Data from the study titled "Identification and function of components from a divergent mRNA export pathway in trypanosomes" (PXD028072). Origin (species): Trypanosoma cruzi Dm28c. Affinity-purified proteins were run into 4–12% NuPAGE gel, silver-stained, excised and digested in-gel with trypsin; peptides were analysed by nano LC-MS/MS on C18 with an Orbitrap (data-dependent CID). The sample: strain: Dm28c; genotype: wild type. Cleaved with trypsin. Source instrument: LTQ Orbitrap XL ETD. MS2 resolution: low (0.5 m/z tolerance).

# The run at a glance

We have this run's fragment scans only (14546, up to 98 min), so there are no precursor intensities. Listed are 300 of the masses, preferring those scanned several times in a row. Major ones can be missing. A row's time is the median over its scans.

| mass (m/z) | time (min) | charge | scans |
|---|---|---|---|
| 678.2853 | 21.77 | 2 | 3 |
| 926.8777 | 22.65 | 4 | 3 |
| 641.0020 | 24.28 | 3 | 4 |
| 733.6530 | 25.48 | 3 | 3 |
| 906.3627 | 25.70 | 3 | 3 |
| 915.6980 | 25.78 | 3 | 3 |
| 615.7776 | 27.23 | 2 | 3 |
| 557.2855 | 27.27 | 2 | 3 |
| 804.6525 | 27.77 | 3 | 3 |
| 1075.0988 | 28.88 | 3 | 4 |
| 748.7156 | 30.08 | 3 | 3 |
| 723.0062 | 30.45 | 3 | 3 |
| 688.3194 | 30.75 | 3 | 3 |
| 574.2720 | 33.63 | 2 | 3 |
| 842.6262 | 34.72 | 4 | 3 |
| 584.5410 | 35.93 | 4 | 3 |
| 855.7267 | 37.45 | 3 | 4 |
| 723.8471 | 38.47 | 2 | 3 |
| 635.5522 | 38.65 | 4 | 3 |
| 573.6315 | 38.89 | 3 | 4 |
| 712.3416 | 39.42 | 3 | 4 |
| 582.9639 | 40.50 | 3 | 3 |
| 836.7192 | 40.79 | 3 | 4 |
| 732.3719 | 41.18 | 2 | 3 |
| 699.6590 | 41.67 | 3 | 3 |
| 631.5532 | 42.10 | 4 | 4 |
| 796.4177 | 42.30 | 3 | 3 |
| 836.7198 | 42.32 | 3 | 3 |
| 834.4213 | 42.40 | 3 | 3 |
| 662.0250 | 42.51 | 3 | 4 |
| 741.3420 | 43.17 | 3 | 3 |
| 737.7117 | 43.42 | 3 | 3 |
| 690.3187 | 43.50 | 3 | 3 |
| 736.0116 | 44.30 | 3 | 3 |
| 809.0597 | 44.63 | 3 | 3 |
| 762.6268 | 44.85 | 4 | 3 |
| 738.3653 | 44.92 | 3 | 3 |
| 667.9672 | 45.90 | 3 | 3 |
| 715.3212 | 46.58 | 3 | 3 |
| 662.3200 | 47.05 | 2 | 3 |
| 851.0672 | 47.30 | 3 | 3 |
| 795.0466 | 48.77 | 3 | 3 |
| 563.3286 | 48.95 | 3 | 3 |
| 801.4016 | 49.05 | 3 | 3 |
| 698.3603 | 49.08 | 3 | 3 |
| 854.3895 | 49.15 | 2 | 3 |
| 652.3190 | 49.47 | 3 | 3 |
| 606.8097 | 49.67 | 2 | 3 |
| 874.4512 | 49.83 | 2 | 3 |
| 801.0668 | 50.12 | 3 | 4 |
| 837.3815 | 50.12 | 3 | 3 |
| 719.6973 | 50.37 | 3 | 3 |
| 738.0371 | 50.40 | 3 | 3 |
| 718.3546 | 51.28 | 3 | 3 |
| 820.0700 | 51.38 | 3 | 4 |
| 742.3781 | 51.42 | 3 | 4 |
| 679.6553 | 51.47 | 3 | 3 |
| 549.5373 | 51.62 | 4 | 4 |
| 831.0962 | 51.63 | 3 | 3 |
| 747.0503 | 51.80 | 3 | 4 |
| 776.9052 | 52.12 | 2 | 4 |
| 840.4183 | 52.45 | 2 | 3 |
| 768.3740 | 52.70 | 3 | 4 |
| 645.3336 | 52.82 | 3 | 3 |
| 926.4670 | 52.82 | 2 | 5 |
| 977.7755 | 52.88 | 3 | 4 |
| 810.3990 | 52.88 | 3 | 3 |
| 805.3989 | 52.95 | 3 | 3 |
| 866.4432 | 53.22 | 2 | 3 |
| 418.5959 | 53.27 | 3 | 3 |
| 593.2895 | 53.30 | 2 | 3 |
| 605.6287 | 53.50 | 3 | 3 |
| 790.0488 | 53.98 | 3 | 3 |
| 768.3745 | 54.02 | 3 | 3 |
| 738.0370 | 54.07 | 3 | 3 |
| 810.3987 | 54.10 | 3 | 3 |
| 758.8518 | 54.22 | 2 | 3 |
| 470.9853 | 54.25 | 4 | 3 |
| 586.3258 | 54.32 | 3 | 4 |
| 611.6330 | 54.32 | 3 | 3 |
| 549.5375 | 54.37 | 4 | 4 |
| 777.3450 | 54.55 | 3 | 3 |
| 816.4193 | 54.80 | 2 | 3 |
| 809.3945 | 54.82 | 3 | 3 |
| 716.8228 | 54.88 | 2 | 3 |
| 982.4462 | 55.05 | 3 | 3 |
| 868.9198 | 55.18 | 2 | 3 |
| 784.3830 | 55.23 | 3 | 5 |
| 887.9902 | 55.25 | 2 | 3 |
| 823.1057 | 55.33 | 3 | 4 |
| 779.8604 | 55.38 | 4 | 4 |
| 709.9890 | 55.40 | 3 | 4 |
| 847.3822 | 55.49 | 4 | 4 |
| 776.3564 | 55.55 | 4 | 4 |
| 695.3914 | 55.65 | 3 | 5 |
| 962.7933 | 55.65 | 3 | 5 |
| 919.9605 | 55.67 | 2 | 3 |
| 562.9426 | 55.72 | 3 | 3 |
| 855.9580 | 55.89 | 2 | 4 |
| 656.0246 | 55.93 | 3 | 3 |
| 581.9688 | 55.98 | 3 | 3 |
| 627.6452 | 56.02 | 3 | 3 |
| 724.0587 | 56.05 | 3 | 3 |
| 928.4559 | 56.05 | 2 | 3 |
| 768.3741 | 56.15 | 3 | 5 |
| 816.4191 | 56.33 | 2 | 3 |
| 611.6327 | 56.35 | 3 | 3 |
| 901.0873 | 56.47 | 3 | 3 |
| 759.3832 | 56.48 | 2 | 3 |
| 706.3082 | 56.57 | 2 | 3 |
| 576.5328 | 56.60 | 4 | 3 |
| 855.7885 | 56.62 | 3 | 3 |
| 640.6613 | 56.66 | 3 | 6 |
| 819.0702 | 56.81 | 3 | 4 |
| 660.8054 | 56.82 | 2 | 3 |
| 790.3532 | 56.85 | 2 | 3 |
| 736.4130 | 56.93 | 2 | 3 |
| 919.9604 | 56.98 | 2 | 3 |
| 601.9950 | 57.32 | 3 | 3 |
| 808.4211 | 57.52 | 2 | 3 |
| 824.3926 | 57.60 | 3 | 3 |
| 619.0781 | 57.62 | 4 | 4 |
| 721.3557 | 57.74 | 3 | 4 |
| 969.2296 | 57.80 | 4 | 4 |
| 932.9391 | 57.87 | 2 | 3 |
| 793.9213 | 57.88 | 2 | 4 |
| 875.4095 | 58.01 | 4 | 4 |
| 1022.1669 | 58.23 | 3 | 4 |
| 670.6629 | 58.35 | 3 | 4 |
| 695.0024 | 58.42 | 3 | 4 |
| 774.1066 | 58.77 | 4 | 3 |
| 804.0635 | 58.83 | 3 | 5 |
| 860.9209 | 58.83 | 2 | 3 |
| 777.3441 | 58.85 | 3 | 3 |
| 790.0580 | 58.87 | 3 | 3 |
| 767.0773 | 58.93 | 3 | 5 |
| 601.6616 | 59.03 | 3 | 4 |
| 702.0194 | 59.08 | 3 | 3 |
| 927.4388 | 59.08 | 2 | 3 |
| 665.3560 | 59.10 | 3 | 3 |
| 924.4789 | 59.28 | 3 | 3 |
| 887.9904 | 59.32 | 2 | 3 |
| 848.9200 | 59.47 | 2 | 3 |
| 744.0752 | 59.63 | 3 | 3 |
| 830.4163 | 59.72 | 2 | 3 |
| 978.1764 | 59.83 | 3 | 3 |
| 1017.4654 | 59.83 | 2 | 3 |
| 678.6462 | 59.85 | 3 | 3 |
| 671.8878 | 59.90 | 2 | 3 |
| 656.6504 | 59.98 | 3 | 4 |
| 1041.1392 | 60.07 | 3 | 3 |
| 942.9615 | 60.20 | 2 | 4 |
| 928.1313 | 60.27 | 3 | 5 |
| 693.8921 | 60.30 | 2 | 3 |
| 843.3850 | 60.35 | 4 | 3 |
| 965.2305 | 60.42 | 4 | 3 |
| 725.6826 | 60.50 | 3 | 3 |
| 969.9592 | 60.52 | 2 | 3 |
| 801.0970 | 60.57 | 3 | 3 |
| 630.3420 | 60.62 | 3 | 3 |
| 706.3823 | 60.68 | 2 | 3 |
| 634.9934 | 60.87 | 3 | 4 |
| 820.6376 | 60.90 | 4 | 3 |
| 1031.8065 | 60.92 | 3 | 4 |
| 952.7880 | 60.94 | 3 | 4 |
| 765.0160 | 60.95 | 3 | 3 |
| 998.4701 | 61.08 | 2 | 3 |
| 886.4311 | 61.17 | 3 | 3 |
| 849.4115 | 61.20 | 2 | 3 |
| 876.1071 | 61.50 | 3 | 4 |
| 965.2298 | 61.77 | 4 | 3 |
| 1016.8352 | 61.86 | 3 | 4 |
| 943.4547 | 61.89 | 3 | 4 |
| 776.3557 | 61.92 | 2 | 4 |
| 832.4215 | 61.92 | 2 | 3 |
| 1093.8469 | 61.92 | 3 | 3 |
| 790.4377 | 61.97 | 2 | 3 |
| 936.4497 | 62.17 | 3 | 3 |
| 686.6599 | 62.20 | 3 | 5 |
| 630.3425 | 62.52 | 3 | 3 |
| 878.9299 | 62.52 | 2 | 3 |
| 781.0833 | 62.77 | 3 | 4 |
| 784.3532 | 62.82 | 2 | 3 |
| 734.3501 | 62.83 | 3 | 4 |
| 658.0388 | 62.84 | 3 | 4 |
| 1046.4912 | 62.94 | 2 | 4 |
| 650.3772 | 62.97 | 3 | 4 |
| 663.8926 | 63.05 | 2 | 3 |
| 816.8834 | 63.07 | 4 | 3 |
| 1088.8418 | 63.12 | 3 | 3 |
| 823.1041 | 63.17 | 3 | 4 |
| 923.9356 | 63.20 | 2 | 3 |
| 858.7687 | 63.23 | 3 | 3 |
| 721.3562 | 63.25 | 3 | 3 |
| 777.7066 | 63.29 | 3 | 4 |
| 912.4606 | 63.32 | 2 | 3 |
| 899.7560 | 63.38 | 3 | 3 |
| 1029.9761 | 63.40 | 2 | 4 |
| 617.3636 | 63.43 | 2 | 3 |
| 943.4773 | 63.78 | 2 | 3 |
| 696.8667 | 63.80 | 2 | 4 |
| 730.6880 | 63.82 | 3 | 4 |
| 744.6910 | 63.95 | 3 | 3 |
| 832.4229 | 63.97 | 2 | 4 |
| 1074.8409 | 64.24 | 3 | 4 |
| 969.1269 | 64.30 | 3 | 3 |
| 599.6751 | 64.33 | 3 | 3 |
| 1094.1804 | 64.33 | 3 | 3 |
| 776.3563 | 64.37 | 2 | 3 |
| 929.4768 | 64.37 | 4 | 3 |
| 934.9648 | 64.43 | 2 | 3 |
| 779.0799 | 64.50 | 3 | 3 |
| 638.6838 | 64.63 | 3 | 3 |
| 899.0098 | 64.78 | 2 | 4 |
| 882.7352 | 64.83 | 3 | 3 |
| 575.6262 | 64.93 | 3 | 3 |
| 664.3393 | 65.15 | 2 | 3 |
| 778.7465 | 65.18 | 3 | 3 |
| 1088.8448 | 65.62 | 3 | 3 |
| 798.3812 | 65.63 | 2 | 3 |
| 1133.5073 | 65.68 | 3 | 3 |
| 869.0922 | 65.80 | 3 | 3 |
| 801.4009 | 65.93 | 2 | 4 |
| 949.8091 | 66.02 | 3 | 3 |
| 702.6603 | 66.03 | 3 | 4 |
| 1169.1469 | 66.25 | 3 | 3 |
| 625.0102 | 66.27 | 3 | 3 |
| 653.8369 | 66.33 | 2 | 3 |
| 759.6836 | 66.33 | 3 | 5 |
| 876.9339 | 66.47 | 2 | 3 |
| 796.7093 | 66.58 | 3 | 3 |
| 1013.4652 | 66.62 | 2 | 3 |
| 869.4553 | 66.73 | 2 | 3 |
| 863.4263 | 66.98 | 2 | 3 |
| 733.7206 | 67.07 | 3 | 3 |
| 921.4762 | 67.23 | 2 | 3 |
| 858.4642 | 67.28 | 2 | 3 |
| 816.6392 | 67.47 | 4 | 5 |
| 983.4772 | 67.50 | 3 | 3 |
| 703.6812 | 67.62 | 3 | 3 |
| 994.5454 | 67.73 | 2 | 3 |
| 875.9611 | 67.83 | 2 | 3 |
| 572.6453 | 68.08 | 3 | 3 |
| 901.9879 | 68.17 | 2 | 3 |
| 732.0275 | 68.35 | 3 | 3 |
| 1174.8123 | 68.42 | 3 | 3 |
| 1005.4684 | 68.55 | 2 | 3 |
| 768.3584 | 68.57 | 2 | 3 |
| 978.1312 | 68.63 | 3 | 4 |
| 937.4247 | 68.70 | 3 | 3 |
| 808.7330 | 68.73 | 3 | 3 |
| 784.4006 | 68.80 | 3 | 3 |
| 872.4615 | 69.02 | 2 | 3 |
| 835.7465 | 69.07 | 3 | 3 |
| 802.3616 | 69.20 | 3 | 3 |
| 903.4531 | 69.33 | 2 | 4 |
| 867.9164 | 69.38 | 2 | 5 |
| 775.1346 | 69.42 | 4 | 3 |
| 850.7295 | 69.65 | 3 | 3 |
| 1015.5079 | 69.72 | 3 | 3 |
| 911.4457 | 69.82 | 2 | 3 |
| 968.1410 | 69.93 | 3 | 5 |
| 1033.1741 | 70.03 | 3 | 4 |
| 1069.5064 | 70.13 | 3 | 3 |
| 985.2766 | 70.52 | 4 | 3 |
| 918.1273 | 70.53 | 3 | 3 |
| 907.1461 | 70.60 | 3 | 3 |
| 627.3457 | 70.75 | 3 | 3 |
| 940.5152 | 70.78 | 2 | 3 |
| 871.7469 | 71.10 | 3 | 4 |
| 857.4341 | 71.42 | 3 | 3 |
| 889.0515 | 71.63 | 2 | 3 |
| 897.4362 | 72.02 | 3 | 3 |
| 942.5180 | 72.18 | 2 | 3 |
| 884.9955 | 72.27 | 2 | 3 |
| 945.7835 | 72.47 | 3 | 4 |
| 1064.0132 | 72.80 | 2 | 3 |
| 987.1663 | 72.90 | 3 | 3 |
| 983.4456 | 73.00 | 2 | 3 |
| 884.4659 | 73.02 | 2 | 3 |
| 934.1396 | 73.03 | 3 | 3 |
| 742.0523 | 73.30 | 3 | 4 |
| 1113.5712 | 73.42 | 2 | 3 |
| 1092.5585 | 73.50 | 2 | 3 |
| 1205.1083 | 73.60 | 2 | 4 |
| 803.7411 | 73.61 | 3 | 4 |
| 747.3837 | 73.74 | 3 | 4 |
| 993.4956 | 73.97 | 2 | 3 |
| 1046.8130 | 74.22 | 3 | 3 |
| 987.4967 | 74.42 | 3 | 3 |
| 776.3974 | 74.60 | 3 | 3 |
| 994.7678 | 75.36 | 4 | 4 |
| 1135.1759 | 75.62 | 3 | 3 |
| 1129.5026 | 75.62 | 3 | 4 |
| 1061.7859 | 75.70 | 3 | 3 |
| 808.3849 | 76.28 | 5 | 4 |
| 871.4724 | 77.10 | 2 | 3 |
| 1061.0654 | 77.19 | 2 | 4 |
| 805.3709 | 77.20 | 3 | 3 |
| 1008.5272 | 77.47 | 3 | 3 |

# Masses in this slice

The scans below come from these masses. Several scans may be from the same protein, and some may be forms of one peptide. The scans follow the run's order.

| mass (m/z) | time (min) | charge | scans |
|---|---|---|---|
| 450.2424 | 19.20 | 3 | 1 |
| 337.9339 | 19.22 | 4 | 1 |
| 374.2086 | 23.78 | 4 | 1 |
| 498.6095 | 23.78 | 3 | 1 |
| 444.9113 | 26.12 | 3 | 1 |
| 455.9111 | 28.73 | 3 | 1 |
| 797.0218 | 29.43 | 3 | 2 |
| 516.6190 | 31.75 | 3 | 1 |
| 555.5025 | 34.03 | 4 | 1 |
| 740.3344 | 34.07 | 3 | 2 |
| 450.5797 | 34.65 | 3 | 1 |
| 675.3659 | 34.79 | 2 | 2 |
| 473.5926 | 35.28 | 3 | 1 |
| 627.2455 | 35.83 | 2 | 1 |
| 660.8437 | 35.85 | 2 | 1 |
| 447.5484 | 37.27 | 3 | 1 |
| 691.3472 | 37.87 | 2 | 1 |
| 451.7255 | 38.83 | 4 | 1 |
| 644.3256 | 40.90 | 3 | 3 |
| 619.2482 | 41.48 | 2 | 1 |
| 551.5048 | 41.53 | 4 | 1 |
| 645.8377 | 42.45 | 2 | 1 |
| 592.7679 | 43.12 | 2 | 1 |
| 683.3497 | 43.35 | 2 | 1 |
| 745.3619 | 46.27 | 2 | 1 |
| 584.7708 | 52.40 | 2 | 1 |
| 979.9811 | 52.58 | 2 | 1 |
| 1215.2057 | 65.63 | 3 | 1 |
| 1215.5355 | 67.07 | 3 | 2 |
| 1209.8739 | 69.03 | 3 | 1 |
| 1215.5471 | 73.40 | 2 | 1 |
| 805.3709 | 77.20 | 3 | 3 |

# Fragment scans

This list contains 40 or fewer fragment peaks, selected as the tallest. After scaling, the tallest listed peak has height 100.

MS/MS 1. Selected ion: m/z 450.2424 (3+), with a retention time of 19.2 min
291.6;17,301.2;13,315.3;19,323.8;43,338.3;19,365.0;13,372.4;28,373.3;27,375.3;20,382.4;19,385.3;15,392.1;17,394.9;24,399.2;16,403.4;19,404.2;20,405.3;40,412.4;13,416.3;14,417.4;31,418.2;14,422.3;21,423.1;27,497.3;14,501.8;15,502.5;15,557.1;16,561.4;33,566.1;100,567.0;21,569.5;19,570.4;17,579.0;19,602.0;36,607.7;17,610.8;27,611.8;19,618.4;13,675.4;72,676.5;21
What each peak is:
375.3: y3
618.4: y5
675.4: y6
394.9: y7²⁺
501.8: y9²⁺
566.1: y10²⁺
561.4: b5
602.0: b11²⁺
676.5: y6 isotope
Proposed peptide: AM[+15.9949]KDVLGDKVEK
How sure: 99%
Competing matches: none
Protein: Heat shock-like 85 kDa protein (P06660)

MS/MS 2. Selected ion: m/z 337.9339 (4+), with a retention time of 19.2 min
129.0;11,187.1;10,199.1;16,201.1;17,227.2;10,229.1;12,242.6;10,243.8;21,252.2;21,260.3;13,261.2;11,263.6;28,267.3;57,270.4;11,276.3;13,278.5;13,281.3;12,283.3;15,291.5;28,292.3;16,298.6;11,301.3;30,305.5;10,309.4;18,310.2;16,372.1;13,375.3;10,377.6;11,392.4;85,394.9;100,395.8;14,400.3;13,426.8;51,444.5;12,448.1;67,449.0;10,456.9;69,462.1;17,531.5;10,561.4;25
Same neutral mass as scan 1, at another charge and at about the same time. Recurring here: that scan's b5, y3 and y7²⁺.
What each peak is:
276.3: y2
375.3: y3
394.9: y7²⁺
444.5: y8²⁺
426.8: y11³⁺
561.4: b5
281.3: b5²⁺
201.1: b2-H2O
Proposed peptide: AM[+15.9949]KDVLGDKVEK
How sure: 99%
Competing matches: none
Protein: Heat shock-like 85 kDa protein (P06660)

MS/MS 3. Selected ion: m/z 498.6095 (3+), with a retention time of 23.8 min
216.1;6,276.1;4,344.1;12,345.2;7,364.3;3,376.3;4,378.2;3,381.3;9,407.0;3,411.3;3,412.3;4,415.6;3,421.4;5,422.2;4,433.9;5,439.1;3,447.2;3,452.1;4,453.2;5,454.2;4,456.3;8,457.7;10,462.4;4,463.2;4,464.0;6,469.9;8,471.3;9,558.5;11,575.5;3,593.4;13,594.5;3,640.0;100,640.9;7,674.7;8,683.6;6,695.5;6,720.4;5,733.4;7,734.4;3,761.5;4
What each peak is:
456.3: y4
593.4: y5
761.5: y7
381.3: y7²⁺
733.4: b6
674.7: b12²⁺ or y12-H2O²⁺
594.5: y5 isotope
734.4: b6 isotope
Proposed peptide: KTM[+15.9949]EINPAHPIVK
How sure: 99%
Competing matches: none
Protein: Heat shock-like 85 kDa protein (P06660)

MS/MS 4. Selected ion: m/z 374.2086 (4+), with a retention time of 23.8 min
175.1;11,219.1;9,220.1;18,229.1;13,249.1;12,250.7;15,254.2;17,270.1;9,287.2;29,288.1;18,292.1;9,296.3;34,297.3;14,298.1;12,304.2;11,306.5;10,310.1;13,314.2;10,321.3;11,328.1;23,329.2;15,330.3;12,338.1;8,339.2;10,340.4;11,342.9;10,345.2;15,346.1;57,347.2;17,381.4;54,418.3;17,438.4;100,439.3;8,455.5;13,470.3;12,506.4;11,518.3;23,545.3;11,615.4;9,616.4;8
What each peak is:
381.4: y7²⁺
438.4: y8²⁺
310.1: b5²⁺
Proposed peptide: KTM[+15.9949]EINPAHPIVK
How sure: 85%
Competing matches: none
Protein: Heat shock-like 85 kDa protein (P06660)

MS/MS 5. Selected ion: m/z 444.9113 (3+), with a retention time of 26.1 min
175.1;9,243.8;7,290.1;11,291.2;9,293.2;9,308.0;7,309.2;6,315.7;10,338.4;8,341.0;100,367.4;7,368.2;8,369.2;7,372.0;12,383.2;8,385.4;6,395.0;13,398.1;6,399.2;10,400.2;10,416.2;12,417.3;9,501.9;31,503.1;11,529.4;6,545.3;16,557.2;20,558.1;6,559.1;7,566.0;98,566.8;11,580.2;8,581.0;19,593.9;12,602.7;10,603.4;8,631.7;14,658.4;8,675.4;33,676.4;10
Compared with scan 1, this peptide measures about 15.99 Da lighter. Recurring here: that scan's y6, y7²⁺, y9²⁺ and y10²⁺. Shifted by that mass, divided by the ion's charge: scan 1's b5 to 545.3, b11²⁺ to 593.9.
What each peak is:
675.4: y6
338.4: y6²⁺
395.0: y7²⁺
501.9: y9²⁺
566.0: y10²⁺
631.7: y11²⁺
545.3: b5
658.4: b6
529.4: b10²⁺
593.9: b11²⁺
175.1: a2
676.4: y6 isotope
Proposed peptide: AMKDVLGDKVEK
How sure: 99%
Competing matches: none
Protein: Heat shock-like 85 kDa protein (P06660)

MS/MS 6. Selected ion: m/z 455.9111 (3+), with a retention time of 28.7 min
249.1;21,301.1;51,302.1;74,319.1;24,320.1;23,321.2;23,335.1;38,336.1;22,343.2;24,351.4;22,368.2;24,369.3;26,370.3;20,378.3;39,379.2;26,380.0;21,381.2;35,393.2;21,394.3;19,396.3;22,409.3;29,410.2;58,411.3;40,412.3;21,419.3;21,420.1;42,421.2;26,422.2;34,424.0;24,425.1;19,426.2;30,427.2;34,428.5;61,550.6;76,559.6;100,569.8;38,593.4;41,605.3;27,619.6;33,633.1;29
Relative to scan 3, the neutral mass is about 128.10 Da lighter. Shared peaks include that scan's y5 and y7²⁺. Shifted by that mass: scan 3's b6 to 605.3 (b5 here).
What each peak is:
593.4: y5
381.2: y7²⁺
559.6: y10²⁺
633.1: y11²⁺
249.1: b2
378.3: b3
605.3: b5
Proposed peptide: TM[+15.9949]EINPAHPIVK
How sure: 90%
Competing matches: none
Protein: Heat shock-like 85 kDa protein (P06660)

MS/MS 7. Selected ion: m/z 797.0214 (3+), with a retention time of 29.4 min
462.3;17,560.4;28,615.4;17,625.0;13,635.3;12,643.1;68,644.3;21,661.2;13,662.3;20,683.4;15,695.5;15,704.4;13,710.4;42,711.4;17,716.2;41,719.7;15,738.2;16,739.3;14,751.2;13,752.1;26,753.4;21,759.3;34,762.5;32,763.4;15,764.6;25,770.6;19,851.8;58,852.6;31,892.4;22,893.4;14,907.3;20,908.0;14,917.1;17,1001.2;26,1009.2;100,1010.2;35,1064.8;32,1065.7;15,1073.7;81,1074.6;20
What each peak is:
462.3: y4
662.3: y6
892.4: y8
560.4: y10²⁺
625.0: y11²⁺
851.8: y15²⁺
1009.2: y18²⁺
1073.7: y19²⁺
716.2: y19³⁺
759.3: y20³⁺ or y7-H2O
893.4: y8 isotope
Proposed peptide: NEEGEEPKVEEVKDDAEEGEK
How sure: 90%
Competing matches: none
Protein: Heat shock-like 85 kDa protein (P06660)

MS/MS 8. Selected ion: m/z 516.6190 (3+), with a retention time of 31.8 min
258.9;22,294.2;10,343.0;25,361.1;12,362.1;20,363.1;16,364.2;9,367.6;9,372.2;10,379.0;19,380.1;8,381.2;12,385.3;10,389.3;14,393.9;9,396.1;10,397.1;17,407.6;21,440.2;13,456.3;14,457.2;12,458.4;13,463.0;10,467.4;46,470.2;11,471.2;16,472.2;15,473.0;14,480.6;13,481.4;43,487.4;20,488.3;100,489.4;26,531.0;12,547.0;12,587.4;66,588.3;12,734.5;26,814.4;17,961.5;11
What each peak is:
389.3: y3
488.3: y4
587.4: y5
294.2: y5²⁺
734.5: y6
367.6: y6²⁺
547.0: y9²⁺
456.3: b4
814.4: b7
407.6: b7²⁺
961.5: b8
481.4: b8²⁺
531.0: b9²⁺
372.2: y3-NH3
489.4: y4 isotope
588.3: y5 isotope
Proposed peptide: VKEVTQEFVVQNK
How sure: 99%
Competing matches: none
Protein: Heat shock-like 85 kDa protein (P06660)

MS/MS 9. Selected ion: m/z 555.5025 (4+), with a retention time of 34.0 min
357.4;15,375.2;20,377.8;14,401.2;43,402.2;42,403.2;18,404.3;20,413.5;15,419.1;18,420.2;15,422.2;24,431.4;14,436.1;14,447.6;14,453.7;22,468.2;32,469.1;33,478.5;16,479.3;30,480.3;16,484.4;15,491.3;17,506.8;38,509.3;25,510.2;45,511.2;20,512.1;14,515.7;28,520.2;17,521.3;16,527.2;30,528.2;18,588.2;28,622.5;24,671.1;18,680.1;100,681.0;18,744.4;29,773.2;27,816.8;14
What each peak is:
375.2: y3
622.5: y10²⁺
680.1: y11²⁺
744.4: y12²⁺
773.2: y13²⁺
816.8: y14²⁺
588.2: b5
431.4: b8²⁺
Proposed peptide: FHSSESGEDM[+15.9949]TTLKDYVTR
How sure: 90%
Competing matches: none
Protein: Heat shock-like 85 kDa protein (P06660)

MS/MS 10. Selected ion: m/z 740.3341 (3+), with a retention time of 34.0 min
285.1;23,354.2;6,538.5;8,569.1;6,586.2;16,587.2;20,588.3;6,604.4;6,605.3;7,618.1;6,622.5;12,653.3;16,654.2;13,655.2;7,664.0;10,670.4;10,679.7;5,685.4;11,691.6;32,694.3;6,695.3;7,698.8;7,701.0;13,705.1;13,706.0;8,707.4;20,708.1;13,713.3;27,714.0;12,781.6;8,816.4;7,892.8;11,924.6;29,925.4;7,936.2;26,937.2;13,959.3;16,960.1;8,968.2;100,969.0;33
What each peak is:
538.5: y4
653.3: y5
781.6: y6
622.5: y10²⁺
816.4: y14²⁺
924.6: y16²⁺
968.2: y17²⁺
691.6: y18³⁺
285.1: b2
354.2: b3-H2O
Proposed peptide: FHSSESGEDM[+15.9949]TTLKDYVTR
How sure: 90%
Competing matches: none
Protein: Heat shock-like 85 kDa protein (P06660)

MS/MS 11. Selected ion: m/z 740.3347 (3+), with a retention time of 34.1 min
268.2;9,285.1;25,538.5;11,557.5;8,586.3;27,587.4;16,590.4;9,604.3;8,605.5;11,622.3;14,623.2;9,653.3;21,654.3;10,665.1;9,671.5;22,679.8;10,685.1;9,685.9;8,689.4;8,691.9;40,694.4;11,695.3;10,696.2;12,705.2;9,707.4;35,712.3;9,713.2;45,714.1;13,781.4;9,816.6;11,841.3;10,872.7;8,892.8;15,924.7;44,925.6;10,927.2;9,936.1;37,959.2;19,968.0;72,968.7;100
The same neutral mass as scan 9, at another charge and at about the same time. Shared peaks include scan 9's y10²⁺, y11²⁺ and y14²⁺.
What each peak is:
538.5: y4
653.3: y5
781.4: y6
622.3: y10²⁺
679.8: y11²⁺
816.6: y14²⁺
924.7: y16²⁺
968.0: y17²⁺
285.1: b2
841.3: b15²⁺
872.7: y15-NH3²⁺
654.3: y5 isotope
Proposed peptide: FHSSESGEDM[+15.9949]TTLKDYVTR
How sure: 90%
Competing matches: none
Protein: Heat shock-like 85 kDa protein (P06660)

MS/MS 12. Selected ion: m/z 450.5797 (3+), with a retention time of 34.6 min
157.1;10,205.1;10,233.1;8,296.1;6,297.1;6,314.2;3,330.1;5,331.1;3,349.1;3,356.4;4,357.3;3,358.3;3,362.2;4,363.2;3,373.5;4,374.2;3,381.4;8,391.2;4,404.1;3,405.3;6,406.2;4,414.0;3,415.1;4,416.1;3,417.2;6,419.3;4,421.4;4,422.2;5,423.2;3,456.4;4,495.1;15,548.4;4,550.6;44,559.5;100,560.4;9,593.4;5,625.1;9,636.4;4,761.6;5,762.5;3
Compared with scan 6, the neutral mass is about 15.99 Da lighter. Shared peaks include scan 6's y5, y7²⁺ and y10²⁺. Moved by the same mass, divided by the ion's charge: that scan's b2 to 233.1, b3 to 362.2, y11²⁺ to 625.1.
What each peak is:
456.4: y4
593.4: y5
761.6: y7
381.4: y7²⁺
495.1: y9²⁺
559.5: y10²⁺
625.1: y11²⁺
233.1: b2
362.2: b3
550.6: y10-H2O²⁺
205.1: a2
762.5: y7 isotope
Proposed peptide: TMEINPAHPIVK
How sure: 99%
Competing matches: none
Protein: Heat shock-like 85 kDa protein (P06660)

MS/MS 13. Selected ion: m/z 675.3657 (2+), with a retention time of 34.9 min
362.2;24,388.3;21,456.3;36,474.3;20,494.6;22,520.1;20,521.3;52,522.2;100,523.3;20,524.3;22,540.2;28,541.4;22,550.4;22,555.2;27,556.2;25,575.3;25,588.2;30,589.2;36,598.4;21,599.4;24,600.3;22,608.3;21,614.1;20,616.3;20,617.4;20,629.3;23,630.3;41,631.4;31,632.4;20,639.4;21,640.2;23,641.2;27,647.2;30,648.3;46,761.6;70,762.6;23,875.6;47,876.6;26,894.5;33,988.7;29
Same neutral mass as scan 12, in a different charge state and at about the same time. The peaks in common include that scan's b3, y4 and y7.
What each peak is:
456.3: y4
761.6: y7
875.6: y8
988.7: y9
362.2: b3
589.2: b5
894.5: b8
762.6: y7 isotope
876.6: y8 isotope
Proposed peptide: TMEINPAHPIVK
How sure: 90%
Competing matches: none
Protein: Heat shock-like 85 kDa protein (P06660)

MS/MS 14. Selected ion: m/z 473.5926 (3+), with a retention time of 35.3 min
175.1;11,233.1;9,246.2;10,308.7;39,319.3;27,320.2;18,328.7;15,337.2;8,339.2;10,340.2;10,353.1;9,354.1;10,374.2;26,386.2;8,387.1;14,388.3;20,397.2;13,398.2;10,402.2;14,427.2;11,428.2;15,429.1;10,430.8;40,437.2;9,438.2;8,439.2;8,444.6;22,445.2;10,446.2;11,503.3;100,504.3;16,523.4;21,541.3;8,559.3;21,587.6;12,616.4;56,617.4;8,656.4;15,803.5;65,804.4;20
What each peak is:
175.1: y1
246.2: y2
374.2: y3
503.3: y4
616.4: y5
308.7: y5²⁺
430.8: y7²⁺
559.3: b5
656.4: b6
328.7: b6²⁺
803.5: b7
402.2: b7²⁺
523.4: b9²⁺
587.6: b10²⁺
541.3: b5-H2O
504.3: y4 isotope
617.4: y5 isotope
804.4: b7 isotope
Proposed peptide: KLETSPFIEQAR
How sure: 99%
Competing matches: none
Protein: Heat shock-like 85 kDa protein (P06660)

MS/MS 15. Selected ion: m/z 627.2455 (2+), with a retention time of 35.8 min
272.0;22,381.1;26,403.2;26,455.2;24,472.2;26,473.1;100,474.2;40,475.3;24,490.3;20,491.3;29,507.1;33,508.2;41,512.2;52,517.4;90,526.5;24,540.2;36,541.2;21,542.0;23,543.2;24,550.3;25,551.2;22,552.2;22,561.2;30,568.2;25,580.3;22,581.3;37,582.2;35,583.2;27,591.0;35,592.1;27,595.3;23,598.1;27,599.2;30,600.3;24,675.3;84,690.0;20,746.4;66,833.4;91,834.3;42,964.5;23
What each peak is:
381.1: y3
512.2: y4
675.3: y5
746.4: y6
833.4: y7
964.5: y8
526.5: y9²⁺
508.2: b5
272.0: b3-H2O
403.2: b4-H2O
561.2: b6-H2O
834.3: y7 isotope
Proposed peptide: DSSMSAYMM[+15.9949]SK
How sure: 85%
Competing matches: DSSMSAYM[+15.9949]MSK, 10%
The doubt is over which residue is modified.
Protein: Heat shock-like 85 kDa protein (P06660)

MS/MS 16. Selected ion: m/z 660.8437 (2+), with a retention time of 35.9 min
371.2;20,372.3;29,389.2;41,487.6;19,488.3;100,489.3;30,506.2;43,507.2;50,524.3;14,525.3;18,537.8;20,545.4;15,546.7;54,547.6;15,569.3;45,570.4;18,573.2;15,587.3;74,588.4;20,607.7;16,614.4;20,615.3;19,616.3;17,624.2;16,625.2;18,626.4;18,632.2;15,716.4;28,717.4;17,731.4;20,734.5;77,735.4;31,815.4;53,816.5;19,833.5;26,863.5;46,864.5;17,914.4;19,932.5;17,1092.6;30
Relative to scan 8, this peptide measures about 227.16 Da lighter. The peaks in common include scan 8's y3, y4, y6 and y9²⁺.
What each peak is:
389.2: y3
488.3: y4
734.5: y6
863.5: y7
1092.6: y9
546.7: y9²⁺
833.5: b7
932.5: b8
371.2: y3-H2O
372.3: y3-NH3
569.3: b5-H2O
716.4: b6-H2O
815.4: b7-H2O
914.4: b8-H2O
587.3: y5 or b5
489.3: y4 isotope
570.4: b5-H2O isotope
735.4: y6 isotope
816.5: b7-H2O isotope
864.5: y7 isotope
Proposed peptide: EVTQEFVVQNK
How sure: 99%
Competing matches: none
Protein: Heat shock-like 85 kDa protein (P06660)

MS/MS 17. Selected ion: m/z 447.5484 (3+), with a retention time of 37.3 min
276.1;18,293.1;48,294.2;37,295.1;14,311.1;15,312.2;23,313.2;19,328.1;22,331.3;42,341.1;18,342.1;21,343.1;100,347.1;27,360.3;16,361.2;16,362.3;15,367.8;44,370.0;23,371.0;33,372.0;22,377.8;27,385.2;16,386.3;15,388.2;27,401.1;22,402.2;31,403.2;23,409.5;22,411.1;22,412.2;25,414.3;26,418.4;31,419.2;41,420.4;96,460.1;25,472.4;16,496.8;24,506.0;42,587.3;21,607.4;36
What each peak is:
331.3: y3
460.1: y4
607.4: y5
377.8: y6²⁺
472.4: b4
587.3: b5
367.8: b6²⁺
506.0: b8²⁺
Proposed peptide: RAPFDM[+15.9949]FEPSK
How sure: 99%
Competing matches: none
Protein: Heat shock-like 85 kDa protein (P06660)

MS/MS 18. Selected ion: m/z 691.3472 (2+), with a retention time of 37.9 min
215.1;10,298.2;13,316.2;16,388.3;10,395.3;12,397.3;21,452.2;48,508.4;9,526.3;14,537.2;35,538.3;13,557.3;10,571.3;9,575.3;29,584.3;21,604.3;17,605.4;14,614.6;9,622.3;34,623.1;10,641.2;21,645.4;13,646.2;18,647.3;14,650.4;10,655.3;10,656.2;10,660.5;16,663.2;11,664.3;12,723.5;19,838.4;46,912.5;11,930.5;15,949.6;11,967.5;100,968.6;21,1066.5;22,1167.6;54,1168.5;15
What each peak is:
395.3: y3
452.2: y4
622.3: y6
723.5: y7
838.4: y8
967.5: y9
1066.5: y10
1167.6: y11
584.3: y11²⁺
215.1: b2
316.2: b3
930.5: b9
604.3: y6-H2O
575.3: y11-H2O²⁺
298.2: b3-H2O
397.3: b4-H2O
526.3: b5-H2O
912.5: b9-H2O
641.2: b6-H2O or y12²⁺
623.1: y6 isotope
968.6: y9 isotope
1168.5: y11 isotope
Proposed peptide: TLTVEDTGIGM[+15.9949]TK
How sure: 99%
Competing matches: none
Protein: Heat shock-like 85 kDa protein (P06660)

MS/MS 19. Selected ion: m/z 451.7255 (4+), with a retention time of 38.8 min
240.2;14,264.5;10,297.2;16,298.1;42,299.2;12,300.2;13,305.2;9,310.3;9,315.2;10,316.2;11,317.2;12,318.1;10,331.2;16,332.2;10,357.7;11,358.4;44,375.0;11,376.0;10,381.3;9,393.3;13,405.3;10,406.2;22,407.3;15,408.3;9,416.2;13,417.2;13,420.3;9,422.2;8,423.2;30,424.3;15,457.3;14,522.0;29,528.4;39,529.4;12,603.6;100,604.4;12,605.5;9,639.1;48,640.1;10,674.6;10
What each peak is:
310.3: y2
528.4: y4
522.0: b9²⁺
603.6: b10²⁺
639.1: b11²⁺
457.3: y3 or b8²⁺
674.6: b12²⁺ or y11²⁺
529.4: y4 isotope
Proposed peptide: DPKDVTKEEYAAFYK
How sure: 99%
Competing matches: none
Protein: Heat shock-like 85 kDa protein (P06660)

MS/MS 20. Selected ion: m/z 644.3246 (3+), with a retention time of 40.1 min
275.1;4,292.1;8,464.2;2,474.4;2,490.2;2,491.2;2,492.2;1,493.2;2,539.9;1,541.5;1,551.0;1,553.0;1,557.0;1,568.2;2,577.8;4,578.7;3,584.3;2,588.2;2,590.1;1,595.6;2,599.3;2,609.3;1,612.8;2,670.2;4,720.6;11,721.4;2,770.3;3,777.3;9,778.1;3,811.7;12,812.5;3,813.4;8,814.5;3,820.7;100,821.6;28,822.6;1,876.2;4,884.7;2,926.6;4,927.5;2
What each peak is:
813.4: y7
926.6: y8
670.2: y12²⁺
720.6: y13²⁺
777.3: y14²⁺
820.7: y15²⁺
292.1: b2
811.7: y15-H2O²⁺
275.1: b2-NH3
814.5: y7 isotope
927.5: y8 isotope
Proposed peptide: YQSLTNQAVLGDESHLR
How sure: 99%
Competing matches: none
Protein: Heat shock-like 85 kDa protein (P06660)

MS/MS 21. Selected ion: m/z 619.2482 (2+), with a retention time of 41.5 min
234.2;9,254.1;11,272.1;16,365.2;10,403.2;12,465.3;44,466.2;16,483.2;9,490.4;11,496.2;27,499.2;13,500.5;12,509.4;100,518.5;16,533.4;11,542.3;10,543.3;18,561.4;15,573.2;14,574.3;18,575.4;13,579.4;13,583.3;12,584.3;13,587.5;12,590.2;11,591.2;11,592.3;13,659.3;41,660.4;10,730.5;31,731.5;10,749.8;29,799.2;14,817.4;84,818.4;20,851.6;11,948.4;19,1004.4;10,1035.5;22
Compared with scan 15, this peptide measures about 15.99 Da lighter. Moved by the same mass: that scan's y3 to 365.2, y4 to 496.2, y5 to 659.3, y6 to 730.5, y7 to 817.4.
What each peak is:
234.2: y2
365.2: y3
496.2: y4
659.3: y5
730.5: y6
817.4: y7
948.4: y8
1035.5: y9
518.5: y9²⁺
579.4: b6
1004.4: b9
509.4: y9-H2O²⁺
272.1: b3-H2O
403.2: b4-H2O
660.4: y5 isotope
731.5: y6 isotope
818.4: y7 isotope
Proposed peptide: DSSMSAYMMSK
How sure: 99%
Competing matches: none
Protein: Heat shock-like 85 kDa protein (P06660)

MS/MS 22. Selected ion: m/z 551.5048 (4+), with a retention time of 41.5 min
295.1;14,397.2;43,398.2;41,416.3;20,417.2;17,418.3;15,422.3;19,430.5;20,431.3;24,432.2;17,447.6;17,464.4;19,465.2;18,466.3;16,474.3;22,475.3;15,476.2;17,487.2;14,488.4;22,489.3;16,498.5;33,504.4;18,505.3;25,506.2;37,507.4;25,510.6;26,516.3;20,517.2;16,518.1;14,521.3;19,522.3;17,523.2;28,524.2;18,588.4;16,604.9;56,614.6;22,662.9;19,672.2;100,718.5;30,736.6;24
Against scan 9, this peptide measures about 15.99 Da lighter. Shifted by that mass, divided by the ion's charge: scan 9's y10²⁺ to 614.6, y11²⁺ to 672.2, y12²⁺ to 736.6.
What each peak is:
498.5: y8²⁺
614.6: y10²⁺
672.2: y11²⁺
736.6: y12²⁺
604.9: b11²⁺
521.3: y4-NH3
431.3: b8²⁺ or a4
Proposed peptide: FHSSESGEDMTTLKDYVTR
How sure: 90%
Competing matches: none
Protein: Heat shock-like 85 kDa protein (P06660)

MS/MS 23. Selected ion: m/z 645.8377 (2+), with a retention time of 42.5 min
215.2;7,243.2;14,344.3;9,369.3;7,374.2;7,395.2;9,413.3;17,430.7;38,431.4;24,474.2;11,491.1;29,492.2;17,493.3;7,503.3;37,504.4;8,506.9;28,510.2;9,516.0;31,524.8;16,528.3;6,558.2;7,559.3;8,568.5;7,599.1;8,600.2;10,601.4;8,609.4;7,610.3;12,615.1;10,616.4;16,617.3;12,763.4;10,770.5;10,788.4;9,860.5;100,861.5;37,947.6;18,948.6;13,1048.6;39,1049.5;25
Against scan 14, this peptide measures about 128.10 Da lighter. Recurring here: scan 14's y3, y4, y5 and y7²⁺. Shifted by that mass: scan 14's b5 to 431.4 (b4 here), b6 to 528.3 (b5 here).
What each peak is:
374.2: y3
503.3: y4
616.4: y5
763.4: y6
860.5: y7
430.7: y7²⁺
947.6: y8
474.2: y8²⁺
1048.6: y9
524.8: y9²⁺
243.2: b2
344.3: b3
431.4: b4
528.3: b5
788.4: b7
516.0: y9-H2O²⁺
413.3: b4-H2O
510.2: b5-H2O
770.5: b7-H2O
215.2: a2
504.4: y4 isotope
861.5: y7 isotope
948.6: y8 isotope
1049.5: y9 isotope
Proposed peptide: LETSPFIEQAR
How sure: 99%
Competing matches: none
Protein: Heat shock-like 85 kDa protein (P06660)

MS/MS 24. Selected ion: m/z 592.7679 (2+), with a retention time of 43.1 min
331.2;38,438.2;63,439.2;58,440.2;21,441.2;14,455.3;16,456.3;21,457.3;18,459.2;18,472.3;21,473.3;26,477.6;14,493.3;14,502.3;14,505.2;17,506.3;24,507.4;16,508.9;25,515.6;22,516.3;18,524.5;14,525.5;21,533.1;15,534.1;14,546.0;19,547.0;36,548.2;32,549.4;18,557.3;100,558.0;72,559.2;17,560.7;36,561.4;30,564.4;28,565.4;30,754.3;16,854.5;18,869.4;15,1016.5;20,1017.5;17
What each peak is:
331.2: y3
754.3: y6
869.4: y7
1016.5: y8
508.9: y8²⁺
557.3: y9²⁺
854.5: b7
Proposed peptide: APFDM[+15.9949]FEPSK
How sure: 99%
Competing matches: none
Protein: Heat shock-like 85 kDa protein (P06660)

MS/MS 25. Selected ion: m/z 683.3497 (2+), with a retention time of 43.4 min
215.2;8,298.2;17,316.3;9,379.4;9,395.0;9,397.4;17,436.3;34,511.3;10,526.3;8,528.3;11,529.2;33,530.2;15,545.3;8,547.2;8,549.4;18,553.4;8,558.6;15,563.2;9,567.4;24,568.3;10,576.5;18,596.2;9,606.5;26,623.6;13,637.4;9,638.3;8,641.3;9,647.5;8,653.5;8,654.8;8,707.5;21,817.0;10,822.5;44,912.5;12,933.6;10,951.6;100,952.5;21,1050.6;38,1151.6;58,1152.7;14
Compared with scan 18, this peptide measures about 16.00 Da lighter. Shared peaks include that scan's b2 and b3. Shifted by that mass: that scan's y3 to 379.4, y4 to 436.3, y6 to 606.5, y7 to 707.5, y8 to 822.5.
What each peak is:
379.4: y3
436.3: y4
549.4: y5
606.5: y6
707.5: y7
822.5: y8
951.6: y9
1050.6: y10
1151.6: y11
576.5: y11²⁺
215.2: b2
316.3: b3
933.6: y9-H2O
567.4: y11-H2O²⁺
397.4: b4-H2O
912.5: b9-H2O
952.5: y9 isotope
1152.7: y11 isotope
Proposed peptide: TLTVEDTGIGMTK
How sure: 99%
Competing matches: none
Protein: Heat shock-like 85 kDa protein (P06660)

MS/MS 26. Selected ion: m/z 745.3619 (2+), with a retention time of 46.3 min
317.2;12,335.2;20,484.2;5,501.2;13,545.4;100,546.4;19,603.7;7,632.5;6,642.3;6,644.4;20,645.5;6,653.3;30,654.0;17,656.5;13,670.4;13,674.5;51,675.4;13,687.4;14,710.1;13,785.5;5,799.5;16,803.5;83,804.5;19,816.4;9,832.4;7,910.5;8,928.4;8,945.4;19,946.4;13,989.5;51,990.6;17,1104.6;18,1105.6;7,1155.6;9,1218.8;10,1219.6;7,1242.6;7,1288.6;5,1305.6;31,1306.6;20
What each peak is:
335.2: y3
545.4: y5
674.5: y6
803.5: y7
989.5: y8
1104.6: y9
1218.8: y10
1305.6: y11
653.3: y11²⁺
710.1: y12²⁺
501.2: b5
687.4: b6
816.4: b7
945.4: b8
1155.6: b10
1242.6: b11
317.2: y3-H2O
656.5: y6-H2O
785.5: y7-H2O
1288.6: y11-NH3
644.4: y11-H2O²⁺
484.2: b5-NH3
670.4: b6-NH3
799.5: b7-NH3
928.4: b8-NH3
546.4: y5 isotope
675.4: y6 isotope
804.5: y7 isotope
946.4: b8 isotope
990.6: y8 isotope
1105.6: y9 isotope
1219.6: y10 isotope
1306.6: y11 isotope
Proposed peptide: AISNDWEEPLSTK
How sure: 99%
Competing matches: none
Protein: Heat shock-like 85 kDa protein (P06660)

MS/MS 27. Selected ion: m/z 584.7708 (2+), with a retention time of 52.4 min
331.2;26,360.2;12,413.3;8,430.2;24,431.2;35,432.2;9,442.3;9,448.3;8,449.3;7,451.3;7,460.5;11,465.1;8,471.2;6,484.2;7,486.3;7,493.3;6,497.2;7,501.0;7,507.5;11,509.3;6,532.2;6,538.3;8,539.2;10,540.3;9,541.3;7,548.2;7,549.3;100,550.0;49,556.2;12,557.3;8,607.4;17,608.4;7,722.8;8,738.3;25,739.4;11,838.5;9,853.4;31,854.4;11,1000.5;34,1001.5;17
Compared with scan 24, this peptide measures about 15.99 Da lighter. Shared peaks include that scan's y3. Moved by the same mass, divided by the ion's charge: scan 24's b7 to 838.5, y6 to 738.3, y7 to 853.4, y8 to 1000.5, y8²⁺ to 501.0.
What each peak is:
331.2: y3
460.5: y4
607.4: y5
738.3: y6
853.4: y7
1000.5: y8
501.0: y8²⁺
549.3: y9²⁺
431.2: b4
838.5: b7
442.3: y4-H2O
413.3: b4-H2O
432.2: b4 isotope
608.4: y5 isotope
739.4: y6 isotope
854.4: y7 isotope
1001.5: y8 isotope
Proposed peptide: APFDMFEPSK
How sure: 99%
Competing matches: none
Protein: Heat shock-like 85 kDa protein (P06660)

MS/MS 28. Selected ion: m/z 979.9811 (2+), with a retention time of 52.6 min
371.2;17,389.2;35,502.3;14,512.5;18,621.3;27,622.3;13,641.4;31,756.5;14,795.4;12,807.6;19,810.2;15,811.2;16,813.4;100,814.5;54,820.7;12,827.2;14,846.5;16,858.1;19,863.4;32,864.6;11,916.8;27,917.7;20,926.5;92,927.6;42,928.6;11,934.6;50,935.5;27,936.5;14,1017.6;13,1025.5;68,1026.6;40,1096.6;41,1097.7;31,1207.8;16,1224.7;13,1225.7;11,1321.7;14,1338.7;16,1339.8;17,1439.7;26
Relative to scan 20, the neutral mass is about 28.00 Da heavier. Shared peaks include scan 20's y7, y8 and y15²⁺.
What each peak is:
512.5: y4
641.4: y5
756.5: y6
813.4: y7
926.5: y8
1025.5: y9
1096.6: y10
1224.7: y11
1338.7: y12
1439.7: y13
820.7: y15²⁺
621.3: b5
863.4: b7
934.6: b8
795.4: y7-H2O
1321.7: y12-NH3
389.2: b3-H2O
502.3: b4-H2O
846.5: b7-NH3
622.3: b5 isotope
814.5: y7 isotope
864.6: b7 isotope
927.6: y8 isotope
935.5: b8 isotope
1026.6: y9 isotope
1097.7: y10 isotope
1225.7: y11 isotope
1339.8: y12 isotope
Proposed peptide: [+27.9949]-YQSLTNQAVLGDESHLR
How sure: 85%
Competing matches: none
Protein: Heat shock-like 85 kDa protein (P06660)

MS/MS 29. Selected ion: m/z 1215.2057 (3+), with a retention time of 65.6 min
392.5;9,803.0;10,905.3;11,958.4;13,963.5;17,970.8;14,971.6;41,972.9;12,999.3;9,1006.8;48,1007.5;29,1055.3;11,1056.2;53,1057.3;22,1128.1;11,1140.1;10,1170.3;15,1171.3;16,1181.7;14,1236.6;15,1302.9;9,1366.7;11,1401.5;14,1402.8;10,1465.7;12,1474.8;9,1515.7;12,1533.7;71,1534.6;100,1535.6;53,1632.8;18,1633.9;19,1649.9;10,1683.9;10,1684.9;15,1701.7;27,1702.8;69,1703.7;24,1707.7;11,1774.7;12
What each peak is:
1236.6: y12
1533.7: y15
1632.8: y16
1774.7: y18
958.4: b9
1701.7: b16
970.8: b19²⁺
1006.8: b20²⁺
1056.2: b21²⁺
1140.1: b23²⁺
1302.9: b26²⁺
1366.7: b28²⁺
1515.7: y15-H2O
1633.9: y16 isotope
Proposed peptide: LGLSLDDEDNGNEEAEPAAAVPAEPVAGTSSM[+15.9949]EQVD
How sure: 60%
Competing matches: none
Protein: Heat shock-like 85 kDa protein (P06660), if the peptide is right

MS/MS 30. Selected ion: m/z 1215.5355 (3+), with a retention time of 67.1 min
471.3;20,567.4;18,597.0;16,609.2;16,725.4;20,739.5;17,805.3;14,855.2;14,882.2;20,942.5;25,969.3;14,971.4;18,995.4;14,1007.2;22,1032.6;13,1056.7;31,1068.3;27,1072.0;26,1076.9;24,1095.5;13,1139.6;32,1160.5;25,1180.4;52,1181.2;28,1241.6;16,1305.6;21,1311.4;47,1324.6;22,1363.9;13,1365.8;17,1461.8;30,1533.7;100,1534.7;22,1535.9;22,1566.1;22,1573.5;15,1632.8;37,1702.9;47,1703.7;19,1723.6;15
What each peak is:
969.3: y9
1139.6: y11
1365.8: y13
1533.7: y15
1632.8: y16
1702.9: b16
971.4: b19²⁺
1007.2: b20²⁺
1056.7: b21²⁺
1534.7: y15 isotope
Proposed peptide: LGLSLDDEDN[+0.9840]GNEEAEPAAAVPAEPVAGTSSM[+15.9949]EQVD
How sure: 50%
Competing matches: LGLSLDDEDNGN[+0.9840]EEAEPAAAVPAEPVAGTSSM[+15.9949]EQVD, 10%
Protein: Heat shock-like 85 kDa protein (P06660), if the peptide is right

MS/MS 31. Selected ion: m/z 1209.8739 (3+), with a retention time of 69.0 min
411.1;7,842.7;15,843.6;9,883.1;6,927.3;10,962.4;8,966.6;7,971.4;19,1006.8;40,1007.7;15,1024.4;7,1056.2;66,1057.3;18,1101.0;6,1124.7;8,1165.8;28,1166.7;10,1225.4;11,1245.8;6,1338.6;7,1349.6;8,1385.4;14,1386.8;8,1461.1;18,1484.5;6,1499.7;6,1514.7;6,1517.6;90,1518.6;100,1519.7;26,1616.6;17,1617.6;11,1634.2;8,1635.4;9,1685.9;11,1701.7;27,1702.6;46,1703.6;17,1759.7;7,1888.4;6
What each peak is:
1024.4: y10
1349.6: y13
1517.6: y15
1616.6: y16
1701.7: b16
971.4: b19²⁺
1006.8: b20²⁺
1056.2: b21²⁺
1461.1: b30²⁺
1634.2: b33²⁺
1499.7: y15-H2O
1225.4: b12-H2O
1484.5: b14-NH3
1518.6: y15 isotope
1617.6: y16 isotope
Proposed peptide: LGLSLDDEDNGNEEAEPAAAVPAEPVAGTSSMEQVD
How sure: 60%
Competing matches: none
Protein: Heat shock-like 85 kDa protein (P06660), if the peptide is right

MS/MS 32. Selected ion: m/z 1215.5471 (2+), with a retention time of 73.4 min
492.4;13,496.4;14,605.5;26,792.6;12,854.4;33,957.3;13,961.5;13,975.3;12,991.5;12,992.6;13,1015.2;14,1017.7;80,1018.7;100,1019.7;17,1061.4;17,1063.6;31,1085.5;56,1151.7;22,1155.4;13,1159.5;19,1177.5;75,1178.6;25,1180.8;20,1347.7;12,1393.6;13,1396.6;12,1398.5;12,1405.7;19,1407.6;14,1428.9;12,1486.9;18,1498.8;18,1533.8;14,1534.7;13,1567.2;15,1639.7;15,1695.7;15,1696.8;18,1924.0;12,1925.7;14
What each peak is:
492.4: y4
605.5: y5
1017.7: y8
1177.5: y9
1405.7: y11
1924.0: y15
1639.7: b13
1396.6: b11-NH3
1178.6: y9 isotope
Proposed peptide: VFIM[+15.9949]DNC[+57.0215]EDLC[+57.0215]PEWLAFVR
How sure: 90%
Competing matches: none
Protein: Heat shock-like 85 kDa protein (P06660)

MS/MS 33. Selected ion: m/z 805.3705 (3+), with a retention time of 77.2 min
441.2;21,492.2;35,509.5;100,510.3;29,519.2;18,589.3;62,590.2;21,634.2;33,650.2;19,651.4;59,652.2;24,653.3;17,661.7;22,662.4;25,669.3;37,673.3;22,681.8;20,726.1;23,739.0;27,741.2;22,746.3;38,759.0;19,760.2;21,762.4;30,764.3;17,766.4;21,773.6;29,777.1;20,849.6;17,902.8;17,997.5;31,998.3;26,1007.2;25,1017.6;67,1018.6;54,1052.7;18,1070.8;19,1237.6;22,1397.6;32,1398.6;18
What each peak is:
492.2: y4
1017.6: y8
509.5: y8²⁺
589.3: y9²⁺
1237.6: b10
1397.6: b11
997.5: b16²⁺
1070.8: b17²⁺
773.6: y6-H2O
759.0: y12-H2O²⁺
739.0: b12-H2O²⁺
1018.6: y8 isotope
1398.6: b11 isotope
Proposed peptide: VFIMDNC[+57.0215]EDLC[+57.0215]PEWLAFVR
How sure: 60%
Competing matches: none
Protein: Heat shock-like 85 kDa protein (P06660), if the peptide is right

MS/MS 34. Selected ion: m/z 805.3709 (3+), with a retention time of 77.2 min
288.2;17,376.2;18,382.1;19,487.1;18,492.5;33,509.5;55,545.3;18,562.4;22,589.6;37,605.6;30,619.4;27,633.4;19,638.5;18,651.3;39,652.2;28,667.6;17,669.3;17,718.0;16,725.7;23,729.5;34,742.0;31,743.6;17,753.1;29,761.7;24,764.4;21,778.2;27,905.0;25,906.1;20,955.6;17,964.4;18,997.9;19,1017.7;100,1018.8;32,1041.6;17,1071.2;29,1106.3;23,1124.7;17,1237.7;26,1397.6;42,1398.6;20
Compared with scan 32, the neutral mass is about 15.99 Da lighter. Shared peaks include scan 32's y4, y5 and y8.
What each peak is:
492.5: y4
605.6: y5
1017.7: y8
509.5: y8²⁺
589.6: y9²⁺
905.0: y14²⁺
1124.7: b9
1237.7: b10
619.4: b10²⁺
1397.6: b11
997.9: b16²⁺
1071.2: b17²⁺
1018.8: y8 isotope
1398.6: b11 isotope
Proposed peptide: VFIMDNC[+57.0215]EDLC[+57.0215]PEWLAFVR
How sure: 90%
Competing matches: none
Protein: Heat shock-like 85 kDa protein (P06660)

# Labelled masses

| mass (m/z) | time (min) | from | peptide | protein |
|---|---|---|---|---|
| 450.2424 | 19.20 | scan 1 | AM[+15.9949]KDVLGDKVEK | Heat shock-like 85 kDa protein (P06660) |
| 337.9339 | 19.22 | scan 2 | AM[+15.9949]KDVLGDKVEK | Heat shock-like 85 kDa protein (P06660) |
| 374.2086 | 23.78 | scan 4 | KTM[+15.9949]EINPAHPIVK | Heat shock-like 85 kDa protein (P06660) |
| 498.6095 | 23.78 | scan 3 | KTM[+15.9949]EINPAHPIVK | Heat shock-like 85 kDa protein (P06660) |
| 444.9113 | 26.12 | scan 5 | AMKDVLGDKVEK | Heat shock-like 85 kDa protein (P06660) |
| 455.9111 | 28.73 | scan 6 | TM[+15.9949]EINPAHPIVK | Heat shock-like 85 kDa protein (P06660) |
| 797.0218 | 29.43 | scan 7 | NEEGEEPKVEEVKDDAEEGEK | Heat shock-like 85 kDa protein (P06660) |
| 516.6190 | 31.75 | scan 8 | VKEVTQEFVVQNK | Heat shock-like 85 kDa protein (P06660) |
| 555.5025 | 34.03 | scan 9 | FHSSESGEDM[+15.9949]TTLKDYVTR | Heat shock-like 85 kDa protein (P06660) |
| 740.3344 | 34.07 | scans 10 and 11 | FHSSESGEDM[+15.9949]TTLKDYVTR | Heat shock-like 85 kDa protein (P06660) |
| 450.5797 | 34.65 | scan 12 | TMEINPAHPIVK | Heat shock-like 85 kDa protein (P06660) |
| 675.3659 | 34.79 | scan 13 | TMEINPAHPIVK | Heat shock-like 85 kDa protein (P06660) |
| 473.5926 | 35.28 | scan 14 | KLETSPFIEQAR | Heat shock-like 85 kDa protein (P06660) |
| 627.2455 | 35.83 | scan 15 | DSSMSAYMM[+15.9949]SK (site uncertain) | Heat shock-like 85 kDa protein (P06660) |
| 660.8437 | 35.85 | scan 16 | EVTQEFVVQNK | Heat shock-like 85 kDa protein (P06660) |
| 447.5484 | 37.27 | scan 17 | RAPFDM[+15.9949]FEPSK | Heat shock-like 85 kDa protein (P06660) |
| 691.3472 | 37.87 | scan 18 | TLTVEDTGIGM[+15.9949]TK | Heat shock-like 85 kDa protein (P06660) |
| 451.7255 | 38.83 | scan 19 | DPKDVTKEEYAAFYK | Heat shock-like 85 kDa protein (P06660) |
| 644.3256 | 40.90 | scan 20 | YQSLTNQAVLGDESHLR | Heat shock-like 85 kDa protein (P06660) |
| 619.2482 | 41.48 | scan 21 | DSSMSAYMMSK | Heat shock-like 85 kDa protein (P06660) |
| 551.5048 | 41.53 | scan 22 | FHSSESGEDMTTLKDYVTR | Heat shock-like 85 kDa protein (P06660) |
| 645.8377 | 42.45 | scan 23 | LETSPFIEQAR | Heat shock-like 85 kDa protein (P06660) |
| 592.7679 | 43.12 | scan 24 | APFDM[+15.9949]FEPSK | Heat shock-like 85 kDa protein (P06660) |
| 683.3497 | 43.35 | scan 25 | TLTVEDTGIGMTK | Heat shock-like 85 kDa protein (P06660) |
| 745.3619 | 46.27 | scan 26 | AISNDWEEPLSTK | Heat shock-like 85 kDa protein (P06660) |
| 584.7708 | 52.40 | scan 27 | APFDMFEPSK | Heat shock-like 85 kDa protein (P06660) |
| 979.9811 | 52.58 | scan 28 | [+27.9949]-YQSLTNQAVLGDESHLR | Heat shock-like 85 kDa protein (P06660) |
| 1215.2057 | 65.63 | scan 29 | LGLSLDDEDNGNEEAEPAAAVPAEPVAGTSSM[+15.9949]EQVD (uncertain) | Heat shock-like 85 kDa protein (P06660), if the peptide is right |
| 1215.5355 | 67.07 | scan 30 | LGLSLDDEDN[+0.9840]GNEEAEPAAAVPAEPVAGTSSM[+15.9949]EQVD (only a guess) | Heat shock-like 85 kDa protein (P06660), if the peptide is right |
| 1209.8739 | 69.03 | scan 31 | LGLSLDDEDNGNEEAEPAAAVPAEPVAGTSSMEQVD (uncertain) | Heat shock-like 85 kDa protein (P06660), if the peptide is right |
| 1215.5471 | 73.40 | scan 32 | VFIM[+15.9949]DNC[+57.0215]EDLC[+57.0215]PEWLAFVR | Heat shock-like 85 kDa protein (P06660) |
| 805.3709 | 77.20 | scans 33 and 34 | VFIMDNC[+57.0215]EDLC[+57.0215]PEWLAFVR | Heat shock-like 85 kDa protein (P06660) |

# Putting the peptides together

- Scans 1, 2, 3, 4, 5, 6, 7, 8, 9, 10, 11, 12, 13, 14, 15, 16, 17, 18, 19, 20, 21, 22, 23, 24, 25, 26, 27, 28, 32 and 34: 17 peptides of Heat shock-like 85 kDa protein (P06660). These scans cover residues 46-62, 73-85, 228-248, 255-267, 275-302, 321-331, 343-361, 440-458, 476-487, 549-560 and 596-619 of its 704 residues. Scans 29, 30, 31 and 33 may belong here too.